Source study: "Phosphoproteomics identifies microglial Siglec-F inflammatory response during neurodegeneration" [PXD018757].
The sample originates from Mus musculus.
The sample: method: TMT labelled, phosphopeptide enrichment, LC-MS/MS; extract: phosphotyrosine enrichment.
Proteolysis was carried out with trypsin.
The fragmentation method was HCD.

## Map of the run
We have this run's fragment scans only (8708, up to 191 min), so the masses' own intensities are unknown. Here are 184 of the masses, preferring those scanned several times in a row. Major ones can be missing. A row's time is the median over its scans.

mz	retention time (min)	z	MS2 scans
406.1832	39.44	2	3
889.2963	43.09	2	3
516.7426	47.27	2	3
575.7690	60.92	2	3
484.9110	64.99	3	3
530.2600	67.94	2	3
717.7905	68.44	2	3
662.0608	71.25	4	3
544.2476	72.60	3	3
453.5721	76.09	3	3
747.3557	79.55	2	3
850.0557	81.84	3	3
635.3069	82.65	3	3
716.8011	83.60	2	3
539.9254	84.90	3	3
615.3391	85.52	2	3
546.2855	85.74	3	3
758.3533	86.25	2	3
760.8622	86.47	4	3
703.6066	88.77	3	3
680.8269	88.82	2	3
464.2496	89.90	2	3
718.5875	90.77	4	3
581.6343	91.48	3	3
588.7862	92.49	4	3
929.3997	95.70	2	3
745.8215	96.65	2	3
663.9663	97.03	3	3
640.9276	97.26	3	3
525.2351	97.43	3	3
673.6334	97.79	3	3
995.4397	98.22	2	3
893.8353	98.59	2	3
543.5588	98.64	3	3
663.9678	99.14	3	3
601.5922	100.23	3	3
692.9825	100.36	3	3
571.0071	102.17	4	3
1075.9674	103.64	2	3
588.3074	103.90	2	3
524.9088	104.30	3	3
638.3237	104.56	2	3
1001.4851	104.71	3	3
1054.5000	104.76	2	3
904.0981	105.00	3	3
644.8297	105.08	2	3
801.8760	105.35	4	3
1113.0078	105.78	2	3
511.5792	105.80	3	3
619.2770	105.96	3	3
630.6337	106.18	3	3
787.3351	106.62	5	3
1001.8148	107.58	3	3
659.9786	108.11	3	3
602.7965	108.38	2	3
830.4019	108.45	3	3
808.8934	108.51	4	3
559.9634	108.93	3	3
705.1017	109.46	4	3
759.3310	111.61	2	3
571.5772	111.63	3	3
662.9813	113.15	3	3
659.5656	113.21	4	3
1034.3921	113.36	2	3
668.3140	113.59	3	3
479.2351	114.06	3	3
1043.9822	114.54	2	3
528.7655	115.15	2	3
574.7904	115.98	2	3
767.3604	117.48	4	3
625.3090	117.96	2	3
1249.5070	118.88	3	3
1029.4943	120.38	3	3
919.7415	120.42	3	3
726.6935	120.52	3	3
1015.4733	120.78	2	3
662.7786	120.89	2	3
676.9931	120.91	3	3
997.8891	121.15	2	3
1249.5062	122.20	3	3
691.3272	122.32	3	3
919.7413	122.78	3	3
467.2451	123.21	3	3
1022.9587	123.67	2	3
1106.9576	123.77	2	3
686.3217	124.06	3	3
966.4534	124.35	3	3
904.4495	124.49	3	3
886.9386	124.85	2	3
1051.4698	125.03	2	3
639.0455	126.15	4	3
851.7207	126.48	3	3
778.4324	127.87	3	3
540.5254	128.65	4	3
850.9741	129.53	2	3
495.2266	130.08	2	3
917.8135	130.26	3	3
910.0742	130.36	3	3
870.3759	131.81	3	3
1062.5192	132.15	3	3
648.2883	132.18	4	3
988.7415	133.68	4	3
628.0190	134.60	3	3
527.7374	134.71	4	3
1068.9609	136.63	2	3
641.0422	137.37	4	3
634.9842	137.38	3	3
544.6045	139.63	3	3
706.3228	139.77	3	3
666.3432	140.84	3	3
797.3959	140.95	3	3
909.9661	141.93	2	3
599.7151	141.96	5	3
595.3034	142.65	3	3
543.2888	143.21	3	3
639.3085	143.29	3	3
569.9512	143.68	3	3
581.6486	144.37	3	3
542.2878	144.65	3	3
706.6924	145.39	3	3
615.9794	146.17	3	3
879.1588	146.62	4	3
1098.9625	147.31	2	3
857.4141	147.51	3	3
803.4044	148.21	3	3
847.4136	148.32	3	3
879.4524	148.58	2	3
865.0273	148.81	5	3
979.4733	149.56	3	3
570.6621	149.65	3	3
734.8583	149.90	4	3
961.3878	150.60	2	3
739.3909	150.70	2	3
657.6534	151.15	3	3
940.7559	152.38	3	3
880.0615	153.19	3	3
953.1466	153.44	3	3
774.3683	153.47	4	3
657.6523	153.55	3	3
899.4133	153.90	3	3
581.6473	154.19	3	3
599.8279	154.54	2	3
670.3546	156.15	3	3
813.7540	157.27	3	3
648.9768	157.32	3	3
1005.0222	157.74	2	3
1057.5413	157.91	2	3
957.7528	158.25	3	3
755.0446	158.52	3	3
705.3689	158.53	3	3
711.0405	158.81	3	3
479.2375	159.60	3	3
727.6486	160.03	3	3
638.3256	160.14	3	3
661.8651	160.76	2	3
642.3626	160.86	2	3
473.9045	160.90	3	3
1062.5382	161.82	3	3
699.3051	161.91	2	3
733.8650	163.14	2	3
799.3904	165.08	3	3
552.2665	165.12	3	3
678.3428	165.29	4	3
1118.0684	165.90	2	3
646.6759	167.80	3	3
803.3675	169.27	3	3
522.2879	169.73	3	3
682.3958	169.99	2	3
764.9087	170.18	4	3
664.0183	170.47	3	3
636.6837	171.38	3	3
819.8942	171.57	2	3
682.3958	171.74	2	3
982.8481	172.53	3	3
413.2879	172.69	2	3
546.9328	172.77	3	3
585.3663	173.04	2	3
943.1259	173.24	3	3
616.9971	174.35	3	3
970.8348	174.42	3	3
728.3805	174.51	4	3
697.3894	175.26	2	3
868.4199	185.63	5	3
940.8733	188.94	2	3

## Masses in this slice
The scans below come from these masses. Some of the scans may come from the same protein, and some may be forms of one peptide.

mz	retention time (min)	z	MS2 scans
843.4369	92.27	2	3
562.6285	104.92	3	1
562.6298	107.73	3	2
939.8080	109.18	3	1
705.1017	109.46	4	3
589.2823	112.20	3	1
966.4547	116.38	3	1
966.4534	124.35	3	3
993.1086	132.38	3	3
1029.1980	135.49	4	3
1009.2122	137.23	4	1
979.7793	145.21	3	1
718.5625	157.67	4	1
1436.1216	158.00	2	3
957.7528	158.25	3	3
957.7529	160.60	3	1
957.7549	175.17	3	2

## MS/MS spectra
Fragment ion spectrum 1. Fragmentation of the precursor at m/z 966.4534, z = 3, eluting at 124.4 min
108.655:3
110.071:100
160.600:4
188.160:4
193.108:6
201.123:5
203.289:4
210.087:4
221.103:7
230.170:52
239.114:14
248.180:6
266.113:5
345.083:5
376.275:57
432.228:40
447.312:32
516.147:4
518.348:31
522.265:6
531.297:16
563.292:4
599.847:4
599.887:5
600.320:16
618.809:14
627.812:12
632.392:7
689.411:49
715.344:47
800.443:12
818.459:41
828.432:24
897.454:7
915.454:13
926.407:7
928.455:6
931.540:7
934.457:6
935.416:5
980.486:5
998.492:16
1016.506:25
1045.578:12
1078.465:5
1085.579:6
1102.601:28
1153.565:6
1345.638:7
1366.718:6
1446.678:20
Matched peaks: {"y1+": 376.275, "y2+": 447.312, "y3+": 518.348, "y4+": 632.392, "y5+": 689.411, "y6+": 818.459, "y7+": 931.540, "y8+": 1045.578, "y9+": 1102.601, "y10+": 1345.638, "y11+": 1446.678, "b2+": 432.228, "b3+": 531.297, "b6+": 926.407, "y6-H2O+": 800.443, "y9-NH3+": 1085.579, "b4-H3PO4+": 600.320, "b5-H3PO4+": 715.344, "b6-H3PO4+": 828.432, "b7-H3PO4+": 915.454, "b8-H3PO4+": 1016.506, "b9-H3PO4+": 1153.565, "b10-H3PO4++": 627.812, "IS internal": 201.123, "TH-H2O internal": 221.103, "TH internal": 239.114, "TY(+79.97) internal": 345.083, "TY(+79.97)GN internal": 516.147, "H immonium": 110.071, "whole tag": 230.170}
What it could be:
1. (+229.16)-SDVS(+79.97)DISTHTVTY(+79.97)GNIEGNAAK(+229.16) (confidence 98%)
Source protein: Glutamate receptor ionotropic, NMDA 2B (Grin2b, Q01097)

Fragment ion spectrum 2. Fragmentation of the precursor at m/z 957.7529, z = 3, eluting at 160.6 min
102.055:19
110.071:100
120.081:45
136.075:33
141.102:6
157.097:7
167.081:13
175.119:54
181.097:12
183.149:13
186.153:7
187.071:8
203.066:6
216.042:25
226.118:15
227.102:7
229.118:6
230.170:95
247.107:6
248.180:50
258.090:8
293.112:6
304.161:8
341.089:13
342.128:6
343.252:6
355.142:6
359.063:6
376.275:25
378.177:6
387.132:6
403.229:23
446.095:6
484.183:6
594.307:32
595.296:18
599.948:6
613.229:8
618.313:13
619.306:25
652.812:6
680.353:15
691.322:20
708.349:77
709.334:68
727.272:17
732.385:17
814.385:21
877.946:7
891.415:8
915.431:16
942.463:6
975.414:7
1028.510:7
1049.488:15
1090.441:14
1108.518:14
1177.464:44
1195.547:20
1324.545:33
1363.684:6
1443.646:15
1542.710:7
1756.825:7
Matched peaks: {"y1+": 175.119, "y2+": 304.161, "y3+": 403.229, "y5+": 619.306, "y6+": 732.385, "y7+": 975.414, "y8+": 1090.441, "y9+": 1177.464, "y10+": 1324.545, "b3+": 594.307, "b4+": 708.349, "b4-NH3+": 691.322, "a4+": 680.353, "PPC(+57.02) internal": 355.142, "PC(+57.02)E internal": 387.132, "SDY(+79.97) internal": 446.095, "PPC(+57.02)E internal": 484.183, "PPC(+57.02)EE internal": 613.229, "PPC(+57.02)EEN internal": 727.272, "E immonium": 102.055, "F immonium": 120.081, "Y immonium": 136.075, "Y(ph) immonium": 216.042, "whole tag": 230.170}
What it could be:
1. (+229.16)-SYNNPPC(+57.02)EENLFSDY(+79.97)ISEVER (confidence 99%)
Source protein: Glutamate receptor ionotropic, NMDA 2B (Grin2b, Q01097)

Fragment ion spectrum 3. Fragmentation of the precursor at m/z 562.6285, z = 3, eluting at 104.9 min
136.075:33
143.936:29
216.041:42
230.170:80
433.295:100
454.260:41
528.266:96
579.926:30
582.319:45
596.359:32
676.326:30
Matched peaks: {"y2+": 433.295, "y3+": 676.326, "b2+": 454.260, "b3+": 582.319, "Y immonium": 136.075, "Y(ph) immonium": 216.041, "whole tag": 230.170}
What it could be:
1. (+229.16)-HSQLSDLY(+79.97)GK(+229.16) (confidence 80%)
2. (+229.16)-HSQLS(+79.97)DLYGK(+229.16) (confidence 10%)
Source protein: Glutamate receptor ionotropic, NMDA 2B (Grin2b, Q01097)

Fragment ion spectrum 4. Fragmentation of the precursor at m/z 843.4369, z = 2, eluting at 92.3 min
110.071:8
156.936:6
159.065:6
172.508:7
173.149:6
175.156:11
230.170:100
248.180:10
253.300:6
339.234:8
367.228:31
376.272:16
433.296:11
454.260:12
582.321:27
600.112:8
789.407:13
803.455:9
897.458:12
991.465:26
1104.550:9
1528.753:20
Matched peaks: {"y1+": 376.272, "y2+": 433.296, "y4+": 789.407, "y6+": 991.465, "y7+": 1104.550, "b1+": 367.228, "b2+": 454.260, "b3+": 582.321, "b6+": 897.458, "a1+": 339.234, "H immonium": 110.071, "whole tag": 230.170}
What it could be:
1. (+229.16)-HSQLSDLY(+79.97)GK(+229.16) (confidence 99%)
Source protein: Glutamate receptor ionotropic, NMDA 2B (Grin2b, Q01097)

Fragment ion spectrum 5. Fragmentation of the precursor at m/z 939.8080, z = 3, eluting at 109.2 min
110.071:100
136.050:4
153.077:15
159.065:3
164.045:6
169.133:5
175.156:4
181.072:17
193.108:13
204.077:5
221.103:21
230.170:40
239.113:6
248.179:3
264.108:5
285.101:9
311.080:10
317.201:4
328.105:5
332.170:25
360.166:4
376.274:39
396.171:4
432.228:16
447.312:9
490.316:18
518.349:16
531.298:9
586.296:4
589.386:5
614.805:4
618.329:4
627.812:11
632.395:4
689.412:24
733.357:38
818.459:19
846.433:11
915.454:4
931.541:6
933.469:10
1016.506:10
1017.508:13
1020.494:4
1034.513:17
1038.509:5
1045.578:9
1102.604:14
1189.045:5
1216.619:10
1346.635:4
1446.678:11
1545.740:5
Compared with scan 1, the neutral mass is about 79.94 Da lighter. The peaks in common include that scan's y3+, y4+, y5+, y6+, y7+, y8+, y9+ and y11+.
Matched peaks: {"y1+": 376.274, "y2+": 447.312, "y3+": 518.349, "y4+": 632.395, "y5+": 689.412, "y6+": 818.459, "y7+": 931.541, "y8+": 1045.578, "y9+": 1102.604, "y11+": 1446.678, "y12+": 1545.740, "b1+": 317.201, "b2+": 432.228, "b3+": 531.298, "b4+": 618.329, "b5+": 733.357, "b6+": 846.433, "b7+": 933.469, "b8+": 1034.513, "b9++": 586.296, "b7-H2O+": 915.454, "b8-H2O+": 1016.506, "b10-H2O++": 627.812, "TH-H2O internal": 221.103, "TH internal": 239.113, "H immonium": 110.071, "whole tag": 230.170, "b8-H2O+ isotope": 1017.508}
What it could be:
1. (+229.16)-SDVSDISTHTVTY(+79.97)GNIEGNAAK(+229.16) (confidence 65%)
2. (+229.16)-SDVSDISTHT(+79.97)VTYGNIEGNAAK(+229.16) (confidence 25%)
Source protein: Glutamate receptor ionotropic, NMDA 2B (Grin2b, Q01097)

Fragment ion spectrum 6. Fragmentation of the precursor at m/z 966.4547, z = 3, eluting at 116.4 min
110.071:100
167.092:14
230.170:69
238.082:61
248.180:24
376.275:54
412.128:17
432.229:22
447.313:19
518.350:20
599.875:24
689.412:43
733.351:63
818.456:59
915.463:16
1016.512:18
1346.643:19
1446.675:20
Same precursor as scan 1, but 8 min earlier. A modification may sit on another residue here, which would move the fragments between the two sites. Recurring here: scan 1's b2+, y1+, y2+, y3+, y5+, y6+ and y11+.
Matched peaks: {"y1+": 376.275, "y2+": 447.313, "y3+": 518.350, "y5+": 689.412, "y6+": 818.456, "y11+": 1446.675, "b2+": 432.229, "b5+": 733.351, "b7-H3PO4+": 915.463, "b8-H3PO4+": 1016.512, "H immonium": 110.071, "whole tag": 230.170}
What it could be:
1. (+229.16)-SDVSDIS(+79.97)THTVTY(+79.97)GNIEGNAAK(+229.16) (confidence 65%)
2. (+229.16)-SDVSDIST(+79.97)HTVTY(+79.97)GNIEGNAAK(+229.16) (confidence 5%)
Source protein: Glutamate receptor ionotropic, NMDA 2B (Grin2b, Q01097), if the peptide is right

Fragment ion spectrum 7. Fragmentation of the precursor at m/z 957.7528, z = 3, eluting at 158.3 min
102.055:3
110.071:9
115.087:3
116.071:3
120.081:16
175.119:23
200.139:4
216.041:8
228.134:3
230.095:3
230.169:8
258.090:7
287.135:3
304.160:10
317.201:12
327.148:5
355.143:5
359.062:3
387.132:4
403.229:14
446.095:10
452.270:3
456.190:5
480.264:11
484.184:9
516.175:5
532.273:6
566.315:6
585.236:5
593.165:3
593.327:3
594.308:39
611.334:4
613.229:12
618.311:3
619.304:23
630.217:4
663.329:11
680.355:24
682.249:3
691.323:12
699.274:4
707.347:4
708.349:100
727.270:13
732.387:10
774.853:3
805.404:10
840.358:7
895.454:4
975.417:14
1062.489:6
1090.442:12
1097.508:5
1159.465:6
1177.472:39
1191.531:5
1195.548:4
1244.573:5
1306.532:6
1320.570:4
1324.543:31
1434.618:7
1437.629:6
Same precursor as scan 2, but 2 min earlier. The peaks in common include scan 2's y2+, y3+, y5+, y6+, y7+, y8+, y9+ and y10+.
Matched peaks: {"y1+": 175.119, "y2+": 304.160, "y3+": 403.229, "y4+": 532.273, "y5+": 619.304, "y6+": 732.387, "y7+": 975.417, "y8+": 1090.442, "y9+": 1177.472, "y10+": 1324.543, "y11+": 1437.629, "b1+": 317.201, "b2+": 480.264, "b3+": 594.308, "b4+": 708.349, "b5+": 805.404, "b7+": 1062.489, "b8+": 1191.531, "b9+": 1320.570, "b10+": 1434.618, "y2-NH3+": 287.135, "y9-H2O+": 1159.465, "y10-H2O+": 1306.532, "b4-NH3+": 691.323, "a2+": 452.270, "a3+": 566.315, "a4+": 680.355, "NL-CO internal": 200.139, "NL internal": 228.134, "PC(+57.02)-CO internal": 230.095, "PC(+57.02) internal": 258.090, "PPC(+57.02) internal": 355.143, "DY(+79.97) internal": 359.062, "PC(+57.02)E internal": 387.132, "SDY(+79.97) internal": 446.095, "PPC(+57.02)E internal": 484.184, "PC(+57.02)EE internal": 516.175, "FSDY(+79.97) internal": 593.165, "PPC(+57.02)EE internal": 613.229, "PC(+57.02)EEN internal": 630.217, "PPC(+57.02)EEN internal": 727.270, "E immonium": 102.055, "F immonium": 120.081, "Y(ph) immonium": 216.041, "whole tag": 230.169}
What it could be:
1. (+229.16)-SYNNPPC(+57.02)EENLFSDY(+79.97)ISEVER (confidence 99%)
Source protein: Glutamate receptor ionotropic, NMDA 2B (Grin2b, Q01097)

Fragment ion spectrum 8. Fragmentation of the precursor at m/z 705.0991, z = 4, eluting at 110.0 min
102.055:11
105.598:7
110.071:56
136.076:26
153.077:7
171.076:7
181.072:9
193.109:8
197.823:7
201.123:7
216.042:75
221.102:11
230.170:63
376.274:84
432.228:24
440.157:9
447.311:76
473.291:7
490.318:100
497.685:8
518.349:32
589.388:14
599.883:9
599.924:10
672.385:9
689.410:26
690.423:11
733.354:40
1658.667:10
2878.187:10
Relative to scan 1, this peptide measures about 79.97 Da lighter. Shared peaks include scan 1's b2+, y1+, y2+, y3+ and y5+.
Matched peaks: {"y1+": 376.274, "y2+": 447.311, "y3+": 518.349, "y5+": 689.410, "b2+": 432.228, "b5+": 733.354, "y5-NH3+": 672.385, "IS internal": 201.123, "E immonium": 102.055, "H immonium": 110.071, "Y immonium": 136.076, "Y(ph) immonium": 216.042, "whole tag": 230.170}
What it could be:
1. (+229.16)-SDVSDISTHTVTY(+79.97)GNIEGNAAK(+229.16) (confidence 55%)
2. (+229.16)-SDVSDIS(+79.97)THTVTYGNIEGNAAK(+229.16) (confidence 15%)
3. (+229.16)-SDVSDIST(+79.97)HTVTYGNIEGNAAK(+229.16) (confidence 5%)
4. (+229.16)-SDVSDISTHT(+79.97)VTYGNIEGNAAK(+229.16) (confidence 5%)
Source protein: Glutamate receptor ionotropic, NMDA 2B (Grin2b, Q01097)

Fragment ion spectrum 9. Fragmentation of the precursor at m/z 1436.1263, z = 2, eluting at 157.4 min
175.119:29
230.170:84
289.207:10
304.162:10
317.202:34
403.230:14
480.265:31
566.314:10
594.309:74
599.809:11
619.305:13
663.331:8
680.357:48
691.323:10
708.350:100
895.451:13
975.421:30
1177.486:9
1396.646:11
Same neutral mass as scan 2, at another charge, but 3 min earlier. Shared peaks include scan 2's b3+, b4+, y1+, y2+, y3+, y5+, y7+ and y9+.
Matched peaks: {"y1+": 175.119, "y2+": 304.162, "y3+": 403.230, "y5+": 619.305, "y7+": 975.421, "y9+": 1177.486, "b1+": 317.202, "b2+": 480.265, "b3+": 594.309, "b4+": 708.350, "b4-NH3+": 691.323, "a1+": 289.207, "a3+": 566.314, "a4+": 680.357, "whole tag": 230.170}
What it could be:
1. (+229.16)-SYNNPPC(+57.02)EENLFSDY(+79.97)ISEVER (confidence 70%)
2. (+229.16)-SYNNPPC(+57.02)EENLFS(+79.97)DYISEVER (confidence 30%)
Source protein: Glutamate receptor ionotropic, NMDA 2B (Grin2b, Q01097)

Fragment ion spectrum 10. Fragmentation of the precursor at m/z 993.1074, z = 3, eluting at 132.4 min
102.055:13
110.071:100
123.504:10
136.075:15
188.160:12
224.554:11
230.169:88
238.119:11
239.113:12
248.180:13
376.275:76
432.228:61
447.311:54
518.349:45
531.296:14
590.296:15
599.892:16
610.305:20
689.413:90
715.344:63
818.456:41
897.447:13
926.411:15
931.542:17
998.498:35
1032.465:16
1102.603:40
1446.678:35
Matched peaks: {"y1+": 376.275, "y2+": 447.311, "y3+": 518.349, "y5+": 689.413, "y6+": 818.456, "y7+": 931.542, "y9+": 1102.603, "y11+": 1446.678, "b2+": 432.228, "b3+": 531.296, "b6+": 926.411, "b5-H3PO4+": 715.344, "HT internal": 239.113, "E immonium": 102.055, "H immonium": 110.071, "Y immonium": 136.075, "whole tag": 230.169}
What it could be:
1. (+229.16)-SDVS(+79.97)DIST(+79.97)HTVTY(+79.97)GNIEGNAAK(+229.16) (confidence 30%)
2. (+229.16)-SDVS(+79.97)DISTHT(+79.97)VTY(+79.97)GNIEGNAAK(+229.16) (confidence 25%)
3. (+229.16)-SDVS(+79.97)DIS(+79.97)THTVTY(+79.97)GNIEGNAAK(+229.16) (confidence 20%)
Source protein: Glutamate receptor ionotropic, NMDA 2B (Grin2b, Q01097), if the peptide is right

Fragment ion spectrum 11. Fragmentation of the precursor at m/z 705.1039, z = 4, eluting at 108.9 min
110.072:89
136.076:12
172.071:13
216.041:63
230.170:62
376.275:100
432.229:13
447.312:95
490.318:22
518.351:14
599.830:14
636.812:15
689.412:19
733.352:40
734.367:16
Against scan 1, the neutral mass is about 79.95 Da lighter. Shared peaks include scan 1's b2+, y1+, y2+, y3+ and y5+.
Matched peaks: {"y1+": 376.275, "y2+": 447.312, "y3+": 518.351, "y5+": 689.412, "b2+": 432.229, "b5+": 733.352, "b10++": 636.812, "GN internal": 172.071, "H immonium": 110.072, "Y immonium": 136.076, "Y(ph) immonium": 216.041, "whole tag": 230.170}
What it could be:
1. (+229.16)-SDVSDISTHTVTY(+79.97)GNIEGNAAK(+229.16) (confidence 80%)
Source protein: Glutamate receptor ionotropic, NMDA 2B (Grin2b, Q01097), if the peptide is right

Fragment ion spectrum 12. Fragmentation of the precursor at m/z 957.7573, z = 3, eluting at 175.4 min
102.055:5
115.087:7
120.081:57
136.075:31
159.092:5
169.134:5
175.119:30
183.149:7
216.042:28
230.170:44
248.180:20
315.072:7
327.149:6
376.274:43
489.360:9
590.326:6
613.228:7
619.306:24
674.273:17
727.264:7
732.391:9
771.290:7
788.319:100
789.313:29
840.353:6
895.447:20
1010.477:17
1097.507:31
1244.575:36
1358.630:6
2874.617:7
The same precursor as scan 2, but 15 min later. A modification may sit on another residue here, which would move the fragments between the two sites. The peaks in common include scan 2's y1+, y5+ and y6+.
Matched peaks: {"y1+": 175.119, "y5+": 619.306, "y6+": 732.391, "y7+": 895.447, "y8+": 1010.477, "y9+": 1097.507, "y10+": 1244.575, "b3+": 674.273, "b4+": 788.319, "b4-NH3+": 771.290, "PPC(+57.02)EE internal": 613.228, "E immonium": 102.055, "F immonium": 120.081, "Y immonium": 136.075, "Y(ph) immonium": 216.042, "whole tag": 230.170}
What it could be:
1. (+229.16)-SY(+79.97)NNPPC(+57.02)EENLFSDYISEVER (confidence 90%)
Source protein: Glutamate receptor ionotropic, NMDA 2B (Grin2b, Q01097)

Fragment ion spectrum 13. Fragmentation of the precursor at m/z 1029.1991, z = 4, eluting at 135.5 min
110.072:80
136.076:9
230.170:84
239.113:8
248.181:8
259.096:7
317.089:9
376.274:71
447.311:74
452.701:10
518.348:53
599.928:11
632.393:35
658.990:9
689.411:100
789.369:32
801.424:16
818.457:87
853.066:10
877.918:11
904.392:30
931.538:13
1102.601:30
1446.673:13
Matched peaks: {"y1+": 376.274, "y2+": 447.311, "y3+": 518.348, "y4+": 632.393, "y5+": 689.411, "y6+": 818.457, "y7+": 931.538, "y9+": 1102.601, "y11+": 1446.673, "b5+": 789.369, "b6+": 904.392, "b6++": 452.701, "y6-NH3+": 801.424, "TH internal": 239.113, "H immonium": 110.072, "Y immonium": 136.076, "whole tag": 230.170}
What it could be:
1. (+229.16)-YSGHDDLIRS(+79.97)DVS(+79.97)DIS(+79.97)THTVTY(+79.97)GNIEGNAAK(+229.16) (confidence 10%)
2. (+229.16)-YSGHDDLIRS(+79.97)DVS(+79.97)DIST(+79.97)HTVTY(+79.97)GNIEGNAAK(+229.16) (confidence 5%)
3. (+229.16)-YSGHDDLIRS(+79.97)DVS(+79.97)DISTHT(+79.97)VTY(+79.97)GNIEGNAAK(+229.16) (confidence 5%)
4. (+229.16)-YSGHDDLIRSDVS(+79.97)DIS(+79.97)T(+79.97)HTVTY(+79.97)GNIEGNAAK(+229.16) (confidence 5%)
Source protein: Glutamate receptor ionotropic, NMDA 2B (Grin2b, Q01097), if the peptide is right

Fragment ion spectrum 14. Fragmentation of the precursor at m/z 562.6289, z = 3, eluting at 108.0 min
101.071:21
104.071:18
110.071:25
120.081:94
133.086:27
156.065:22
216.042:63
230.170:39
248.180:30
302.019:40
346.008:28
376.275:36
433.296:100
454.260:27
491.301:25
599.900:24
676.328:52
The same neutral mass as scan 4, at another charge, but 16 min later. Shared peaks include scan 4's b2+, y1+ and y2+.
Matched peaks: {"y1+": 376.275, "y2+": 433.296, "y3+": 676.328, "b2+": 454.260, "Q immonium": 101.071, "H immonium": 110.071, "Y(ph) immonium": 216.042, "whole tag": 230.170}
What it could be:
1. (+229.16)-HSQLSDLY(+79.97)GK(+229.16) (confidence 90%)
Source protein: Glutamate receptor ionotropic, NMDA 2B (Grin2b, Q01097)

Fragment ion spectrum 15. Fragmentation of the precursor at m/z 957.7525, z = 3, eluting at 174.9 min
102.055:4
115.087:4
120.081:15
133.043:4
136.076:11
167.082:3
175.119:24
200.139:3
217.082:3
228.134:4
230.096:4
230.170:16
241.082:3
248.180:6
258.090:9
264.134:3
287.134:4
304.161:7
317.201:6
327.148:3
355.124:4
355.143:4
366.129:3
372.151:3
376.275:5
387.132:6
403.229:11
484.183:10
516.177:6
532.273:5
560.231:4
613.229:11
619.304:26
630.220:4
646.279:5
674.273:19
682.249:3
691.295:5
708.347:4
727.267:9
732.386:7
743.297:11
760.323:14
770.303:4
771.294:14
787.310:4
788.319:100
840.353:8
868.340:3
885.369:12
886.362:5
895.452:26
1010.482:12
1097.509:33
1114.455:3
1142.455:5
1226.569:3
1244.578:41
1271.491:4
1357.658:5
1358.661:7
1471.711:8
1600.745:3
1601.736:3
The same precursor as scan 7, but 17 min later. A modification may sit on another residue here, which would move the fragments between the two sites. Recurring here: scan 7's b1+, y1+, y2+, y3+, y4+, y5+ and y6+.
Matched peaks: {"y1+": 175.119, "y2+": 304.161, "y3+": 403.229, "y4+": 532.273, "y5+": 619.304, "y6+": 732.386, "y7+": 895.452, "y8+": 1010.482, "y9+": 1097.509, "y10+": 1244.578, "y11+": 1357.658, "y12+": 1471.711, "y13+": 1600.745, "b1+": 317.201, "b2+": 560.231, "b3+": 674.273, "b4+": 788.319, "b5+": 885.369, "b7+": 1142.455, "b8+": 1271.491, "y2-NH3+": 287.134, "y10-H2O+": 1226.569, "b4-H2O+": 770.303, "b4-NH3+": 771.294, "b5-NH3+": 868.340, "a3+": 646.279, "a4+": 760.323, "a7+": 1114.455, "NL-CO internal": 200.139, "SE internal": 217.082, "NL internal": 228.134, "PC(+57.02)-CO internal": 230.096, "PC(+57.02) internal": 258.090, "PPC(+57.02) internal": 355.143, "SDY internal": 366.129, "PC(+57.02)E internal": 387.132, "PPC(+57.02)E internal": 484.183, "PC(+57.02)EE internal": 516.177, "PPC(+57.02)EE internal": 613.229, "PC(+57.02)EEN internal": 630.220, "PPC(+57.02)EEN internal": 727.267, "PC(+57.02)EENL internal": 743.297, "E immonium": 102.055, "F immonium": 120.081, "C(cam) immonium": 133.043, "Y immonium": 136.076, "whole tag": 230.170, "y11+ isotope": 1358.661, "y13+ isotope": 1601.736}
What it could be:
1. (+229.16)-SY(+79.97)NNPPC(+57.02)EENLFSDYISEVER (confidence 99%)
Source protein: Glutamate receptor ionotropic, NMDA 2B (Grin2b, Q01097)

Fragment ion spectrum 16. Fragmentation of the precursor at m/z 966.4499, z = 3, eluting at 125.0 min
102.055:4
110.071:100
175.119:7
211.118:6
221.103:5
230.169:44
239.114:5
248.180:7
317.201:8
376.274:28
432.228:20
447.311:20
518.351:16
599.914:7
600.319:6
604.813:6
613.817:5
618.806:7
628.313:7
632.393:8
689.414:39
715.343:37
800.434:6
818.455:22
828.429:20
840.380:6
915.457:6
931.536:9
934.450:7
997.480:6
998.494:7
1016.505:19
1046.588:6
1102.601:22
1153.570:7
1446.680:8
The same precursor as scan 1. Recurring here: that scan's y2+, y3+, y4+, y5+, y6+, y7+, y9+ and y11+.
Matched peaks: {"y1+": 376.274, "y2+": 447.311, "y3+": 518.351, "y4+": 632.393, "y5+": 689.414, "y6+": 818.455, "y7+": 931.536, "y9+": 1102.601, "y11+": 1446.680, "b1+": 317.201, "b2+": 432.228, "b4-H3PO4+": 600.319, "b5-H3PO4+": 715.343, "b6-H3PO4+": 828.429, "b7-H3PO4+": 915.457, "b8-H3PO4+": 1016.505, "b9-H3PO4+": 1153.570, "TH-CO internal": 211.118, "TH-H2O internal": 221.103, "TH internal": 239.114, "E immonium": 102.055, "H immonium": 110.071, "whole tag": 230.169}
What it could be:
1. (+229.16)-SDVS(+79.97)DISTHTVTY(+79.97)GNIEGNAAK(+229.16) (confidence 90%)
Source protein: Glutamate receptor ionotropic, NMDA 2B (Grin2b, Q01097)

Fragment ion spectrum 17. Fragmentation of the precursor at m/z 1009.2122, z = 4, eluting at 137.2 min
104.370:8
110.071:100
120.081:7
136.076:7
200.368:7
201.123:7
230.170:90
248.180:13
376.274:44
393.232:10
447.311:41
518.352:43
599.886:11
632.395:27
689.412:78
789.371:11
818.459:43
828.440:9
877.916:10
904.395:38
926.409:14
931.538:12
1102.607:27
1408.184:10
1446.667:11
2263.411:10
Matched peaks: {"y1+": 376.274, "y2+": 447.311, "y3+": 518.352, "y4+": 632.395, "y5+": 689.412, "y6+": 818.459, "y7+": 931.538, "y9+": 1102.607, "y11+": 1446.667, "b1+": 393.232, "b5+": 789.371, "b6+": 904.395, "b14-H3PO4++": 926.409, "IS internal": 201.123, "H immonium": 110.071, "Y immonium": 136.076, "whole tag": 230.170}
What it could be:
1. (+229.16)-YSGHDDLIRS(+79.97)DVS(+79.97)DISTHTVTY(+79.97)GNIEGNAAK(+229.16) (confidence 35%)
2. (+229.16)-YSGHDDLIRS(+79.97)DVS(+79.97)DISTHT(+79.97)VTYGNIEGNAAK(+229.16) (confidence 10%)
3. (+229.16)-YSGHDDLIRS(+79.97)DVS(+79.97)DIST(+79.97)HTVTYGNIEGNAAK(+229.16) (confidence 10%)
4. (+229.16)-YSGHDDLIRS(+79.97)DVS(+79.97)DIS(+79.97)THTVTYGNIEGNAAK(+229.16) (confidence 10%)
Source protein: Glutamate receptor ionotropic, NMDA 2B (Grin2b, Q01097), if the peptide is right

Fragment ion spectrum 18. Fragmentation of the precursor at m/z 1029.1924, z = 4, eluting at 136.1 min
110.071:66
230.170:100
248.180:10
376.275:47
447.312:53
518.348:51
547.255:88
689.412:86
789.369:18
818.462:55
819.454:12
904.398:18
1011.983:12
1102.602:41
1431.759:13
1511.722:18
Matched peaks: nothing assigned
What it could be: no reliable match

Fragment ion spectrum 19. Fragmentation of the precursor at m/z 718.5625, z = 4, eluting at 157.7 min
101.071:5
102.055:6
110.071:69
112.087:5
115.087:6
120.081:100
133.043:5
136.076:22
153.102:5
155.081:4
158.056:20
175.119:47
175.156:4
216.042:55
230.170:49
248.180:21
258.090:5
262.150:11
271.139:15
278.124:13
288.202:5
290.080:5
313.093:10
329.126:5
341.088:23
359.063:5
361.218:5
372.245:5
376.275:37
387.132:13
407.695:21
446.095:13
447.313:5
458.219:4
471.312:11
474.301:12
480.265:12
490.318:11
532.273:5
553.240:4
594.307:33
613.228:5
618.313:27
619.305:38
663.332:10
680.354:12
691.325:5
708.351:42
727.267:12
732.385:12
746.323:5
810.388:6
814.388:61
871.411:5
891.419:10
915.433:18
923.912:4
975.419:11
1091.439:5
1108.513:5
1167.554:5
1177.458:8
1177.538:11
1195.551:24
The same neutral mass as scan 15, in a different charge state, but 17 min earlier. A modification may sit on another residue here, which would move the fragments between the two sites. Recurring here: scan 15's y1+, y4+, y5+ and y6+.
Matched peaks: {"y1+": 175.119, "y4+": 532.273, "y5+": 619.305, "y6+": 732.385, "y7+": 975.419, "y9+": 1177.458, "b2+": 480.265, "b3+": 594.307, "b4+": 708.351, "b4-NH3+": 691.325, "a4+": 680.354, "PC(+57.02)E internal": 387.132, "SDY(+79.97) internal": 446.095, "PPC(+57.02)EE internal": 613.228, "PPC(+57.02)EEN internal": 727.267, "E immonium": 102.055, "R-NH3 immonium": 112.087, "F immonium": 120.081, "C(cam) immonium": 133.043, "Y immonium": 136.076, "Y(ph) immonium": 216.042, "whole tag": 230.170}
What it could be:
1. (+229.16)-SYNNPPC(+57.02)EENLFSDY(+79.97)ISEVER (confidence 90%)
Source protein: Glutamate receptor ionotropic, NMDA 2B (Grin2b, Q01097)

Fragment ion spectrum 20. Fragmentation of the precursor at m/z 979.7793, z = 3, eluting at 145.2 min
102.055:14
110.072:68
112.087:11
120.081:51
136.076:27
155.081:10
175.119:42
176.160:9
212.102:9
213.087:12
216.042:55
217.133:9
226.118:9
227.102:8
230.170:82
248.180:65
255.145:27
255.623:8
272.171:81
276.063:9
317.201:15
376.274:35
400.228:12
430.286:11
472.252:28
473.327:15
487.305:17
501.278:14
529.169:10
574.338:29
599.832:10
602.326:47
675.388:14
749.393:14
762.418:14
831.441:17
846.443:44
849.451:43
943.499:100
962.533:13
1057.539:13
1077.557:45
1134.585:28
Matched peaks: {"y1+": 175.119, "y2+": 272.171, "y3+": 400.228, "y4+": 501.278, "y5+": 602.326, "y6+": 749.393, "y7+": 846.443, "y8+": 943.499, "y8++": 472.252, "y9+": 1057.539, "b1+": 317.201, "b2+": 430.286, "b3+": 487.305, "b4+": 574.338, "b5+": 675.388, "b6+": 762.418, "b7+": 849.451, "b8+": 962.533, "b9+": 1077.557, "b10+": 1134.585, "y2-NH3+": 255.145, "b7-H2O+": 831.441, "NP internal": 212.102, "QP internal": 226.118, "DC(+57.02) internal": 276.063, "DGLY(+79.97) internal": 529.169, "R-NH3 immonium": 112.087, "F immonium": 120.081, "Y immonium": 136.076, "Y(ph) immonium": 216.042, "whole tag": 230.170}
What it could be:
1. (+229.16)-SIGSTSSIDGLY(+79.97)DC(+57.02)DNPPFTTQPR (confidence 99%)
Source protein: Glutamate receptor ionotropic, NMDA 2B (Grin2b, Q01097)

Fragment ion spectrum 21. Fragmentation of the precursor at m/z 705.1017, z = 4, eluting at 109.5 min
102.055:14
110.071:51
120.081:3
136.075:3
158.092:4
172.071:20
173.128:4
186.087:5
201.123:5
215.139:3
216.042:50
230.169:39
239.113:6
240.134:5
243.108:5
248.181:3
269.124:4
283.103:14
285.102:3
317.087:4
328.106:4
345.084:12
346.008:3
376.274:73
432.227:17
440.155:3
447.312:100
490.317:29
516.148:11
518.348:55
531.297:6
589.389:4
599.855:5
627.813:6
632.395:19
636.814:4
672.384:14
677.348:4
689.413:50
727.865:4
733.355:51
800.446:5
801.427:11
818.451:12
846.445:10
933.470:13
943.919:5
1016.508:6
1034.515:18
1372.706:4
Against scan 16, this peptide measures about 79.95 Da lighter. The peaks in common include that scan's b2+, y1+, y2+, y3+, y4+, y5+ and y6+.
Matched peaks: {"y1+": 376.274, "y2+": 447.312, "y3+": 518.348, "y4+": 632.395, "y5+": 689.413, "y6+": 818.451, "b2+": 432.227, "b3+": 531.297, "b5+": 733.355, "b6+": 846.445, "b7+": 933.470, "b8+": 1034.515, "b15++": 943.919, "y5-NH3+": 672.384, "y6-H2O+": 800.446, "y6-NH3+": 801.427, "b8-H2O+": 1016.508, "b10-H3PO4++": 627.813, "b11-H3PO4++": 677.348, "b12-H3PO4++": 727.865, "NA-CO internal": 158.092, "GN internal": 172.071, "IS-CO internal": 173.128, "NA internal": 186.087, "IS internal": 201.123, "TH internal": 239.113, "GNA internal": 243.108, "E immonium": 102.055, "H immonium": 110.071, "Y immonium": 136.075, "whole tag": 230.169}
What it could be:
1. (+229.16)-SDVSDISTHT(+79.97)VTYGNIEGNAAK(+229.16) (confidence 60%)
2. (+229.16)-SDVSDISTHTVTY(+79.97)GNIEGNAAK(+229.16) (confidence 20%)
3. (+229.16)-SDVSDISTHTVT(+79.97)YGNIEGNAAK(+229.16) (confidence 15%)
Source protein: Glutamate receptor ionotropic, NMDA 2B (Grin2b, Q01097)

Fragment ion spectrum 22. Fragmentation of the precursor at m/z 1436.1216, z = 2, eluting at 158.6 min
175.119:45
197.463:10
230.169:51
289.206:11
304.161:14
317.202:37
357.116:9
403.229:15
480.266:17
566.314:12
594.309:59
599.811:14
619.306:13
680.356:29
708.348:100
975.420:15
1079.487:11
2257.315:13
Same neutral mass as scan 15, in a different charge state, but 16 min earlier. A modification may sit on another residue here, which would move the fragments between the two sites. Recurring here: scan 15's b1+, y1+, y2+, y3+ and y5+.
Matched peaks: {"y1+": 175.119, "y2+": 304.161, "y3+": 403.229, "y5+": 619.306, "y7+": 975.420, "b1+": 317.202, "b2+": 480.266, "b3+": 594.309, "b4+": 708.348, "a1+": 289.206, "a3+": 566.314, "a4+": 680.356, "whole tag": 230.169}
What it could be:
1. (+229.16)-SYNNPPC(+57.02)EENLFSDY(+79.97)ISEVER (confidence 80%)
2. (+229.16)-SYNNPPC(+57.02)EENLFS(+79.97)DYISEVER (confidence 5%)
Source protein: Glutamate receptor ionotropic, NMDA 2B (Grin2b, Q01097)

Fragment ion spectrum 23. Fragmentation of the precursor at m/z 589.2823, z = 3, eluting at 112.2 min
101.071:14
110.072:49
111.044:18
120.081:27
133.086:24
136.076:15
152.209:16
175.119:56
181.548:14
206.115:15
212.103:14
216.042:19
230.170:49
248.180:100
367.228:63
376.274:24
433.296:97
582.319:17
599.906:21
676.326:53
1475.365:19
Relative to scan 14, this peptide measures about 79.96 Da heavier. Shared peaks include that scan's y1+, y2+ and y3+.
Matched peaks: {"y1+": 376.274, "y2+": 433.296, "y3+": 676.326, "b1+": 367.228, "b3+": 582.319, "Q immonium": 101.071, "H immonium": 110.072, "Y immonium": 136.076, "Y(ph) immonium": 216.042, "whole tag": 230.170}
What it could be:
1. (+229.16)-HSQLS(+79.97)DLY(+79.97)GK(+229.16) (confidence 95%)
Source protein: Glutamate receptor ionotropic, NMDA 2B (Grin2b, Q01097)

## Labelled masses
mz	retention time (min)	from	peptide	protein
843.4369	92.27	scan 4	(+229.16)-HSQLSDLY(+79.97)GK(+229.16)	Grin2b
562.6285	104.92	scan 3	(+229.16)-HSQLSDLY(+79.97)GK(+229.16) (site uncertain)	Grin2b
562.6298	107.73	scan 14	(+229.16)-HSQLSDLY(+79.97)GK(+229.16)	Grin2b
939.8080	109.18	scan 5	(+229.16)-SDVSDISTHTVTY(+79.97)GNIEGNAAK(+229.16) (site uncertain)	Grin2b
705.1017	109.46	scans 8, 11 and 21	(+229.16)-SDVSDISTHTVTY(+79.97)GNIEGNAAK(+229.16) (uncertain)	Grin2b, if the peptide is right
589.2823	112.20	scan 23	(+229.16)-HSQLS(+79.97)DLY(+79.97)GK(+229.16)	Grin2b
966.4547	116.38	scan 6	(+229.16)-SDVSDIS(+79.97)THTVTY(+79.97)GNIEGNAAK(+229.16) (uncertain)	Grin2b, if the peptide is right
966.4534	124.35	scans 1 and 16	(+229.16)-SDVS(+79.97)DISTHTVTY(+79.97)GNIEGNAAK(+229.16)	Grin2b
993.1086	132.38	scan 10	(+229.16)-SDVS(+79.97)DIST(+79.97)HTVTY(+79.97)GNIEGNAAK(+229.16) (only a guess)	Grin2b, if the peptide is right
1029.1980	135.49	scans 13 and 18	(+229.16)-YSGHDDLIRS(+79.97)DVS(+79.97)DIS(+79.97)THTVTY(+79.97)GNIEGNAAK(+229.16) (only a guess)	Grin2b, if the peptide is right
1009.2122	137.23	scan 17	(+229.16)-YSGHDDLIRS(+79.97)DVS(+79.97)DISTHTVTY(+79.97)GNIEGNAAK(+229.16) (only a guess)	Grin2b, if the peptide is right
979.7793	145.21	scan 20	(+229.16)-SIGSTSSIDGLY(+79.97)DC(+57.02)DNPPFTTQPR	Grin2b
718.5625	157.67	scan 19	(+229.16)-SYNNPPC(+57.02)EENLFSDY(+79.97)ISEVER	Grin2b
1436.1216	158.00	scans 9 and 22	(+229.16)-SYNNPPC(+57.02)EENLFSDY(+79.97)ISEVER (site uncertain)	Grin2b
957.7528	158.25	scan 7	(+229.16)-SYNNPPC(+57.02)EENLFSDY(+79.97)ISEVER	Grin2b
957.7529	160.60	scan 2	(+229.16)-SYNNPPC(+57.02)EENLFSDY(+79.97)ISEVER	Grin2b
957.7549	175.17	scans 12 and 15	(+229.16)-SY(+79.97)NNPPC(+57.02)EENLFSDYISEVER	Grin2b

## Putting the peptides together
- Scans 1, 2, 3, 4, 5, 7, 8, 9, 12, 14, 15, 16, 19, 20, 21, 22 and 23: 4 peptides of Glutamate receptor ionotropic, NMDA 2B (Grin2b, Q01097). These scans cover residues 948-968, 993-1016, 1032-1041 and 1058-1079 of its 1482 residues. Scans 6, 10, 11, 13 and 17 may belong here too.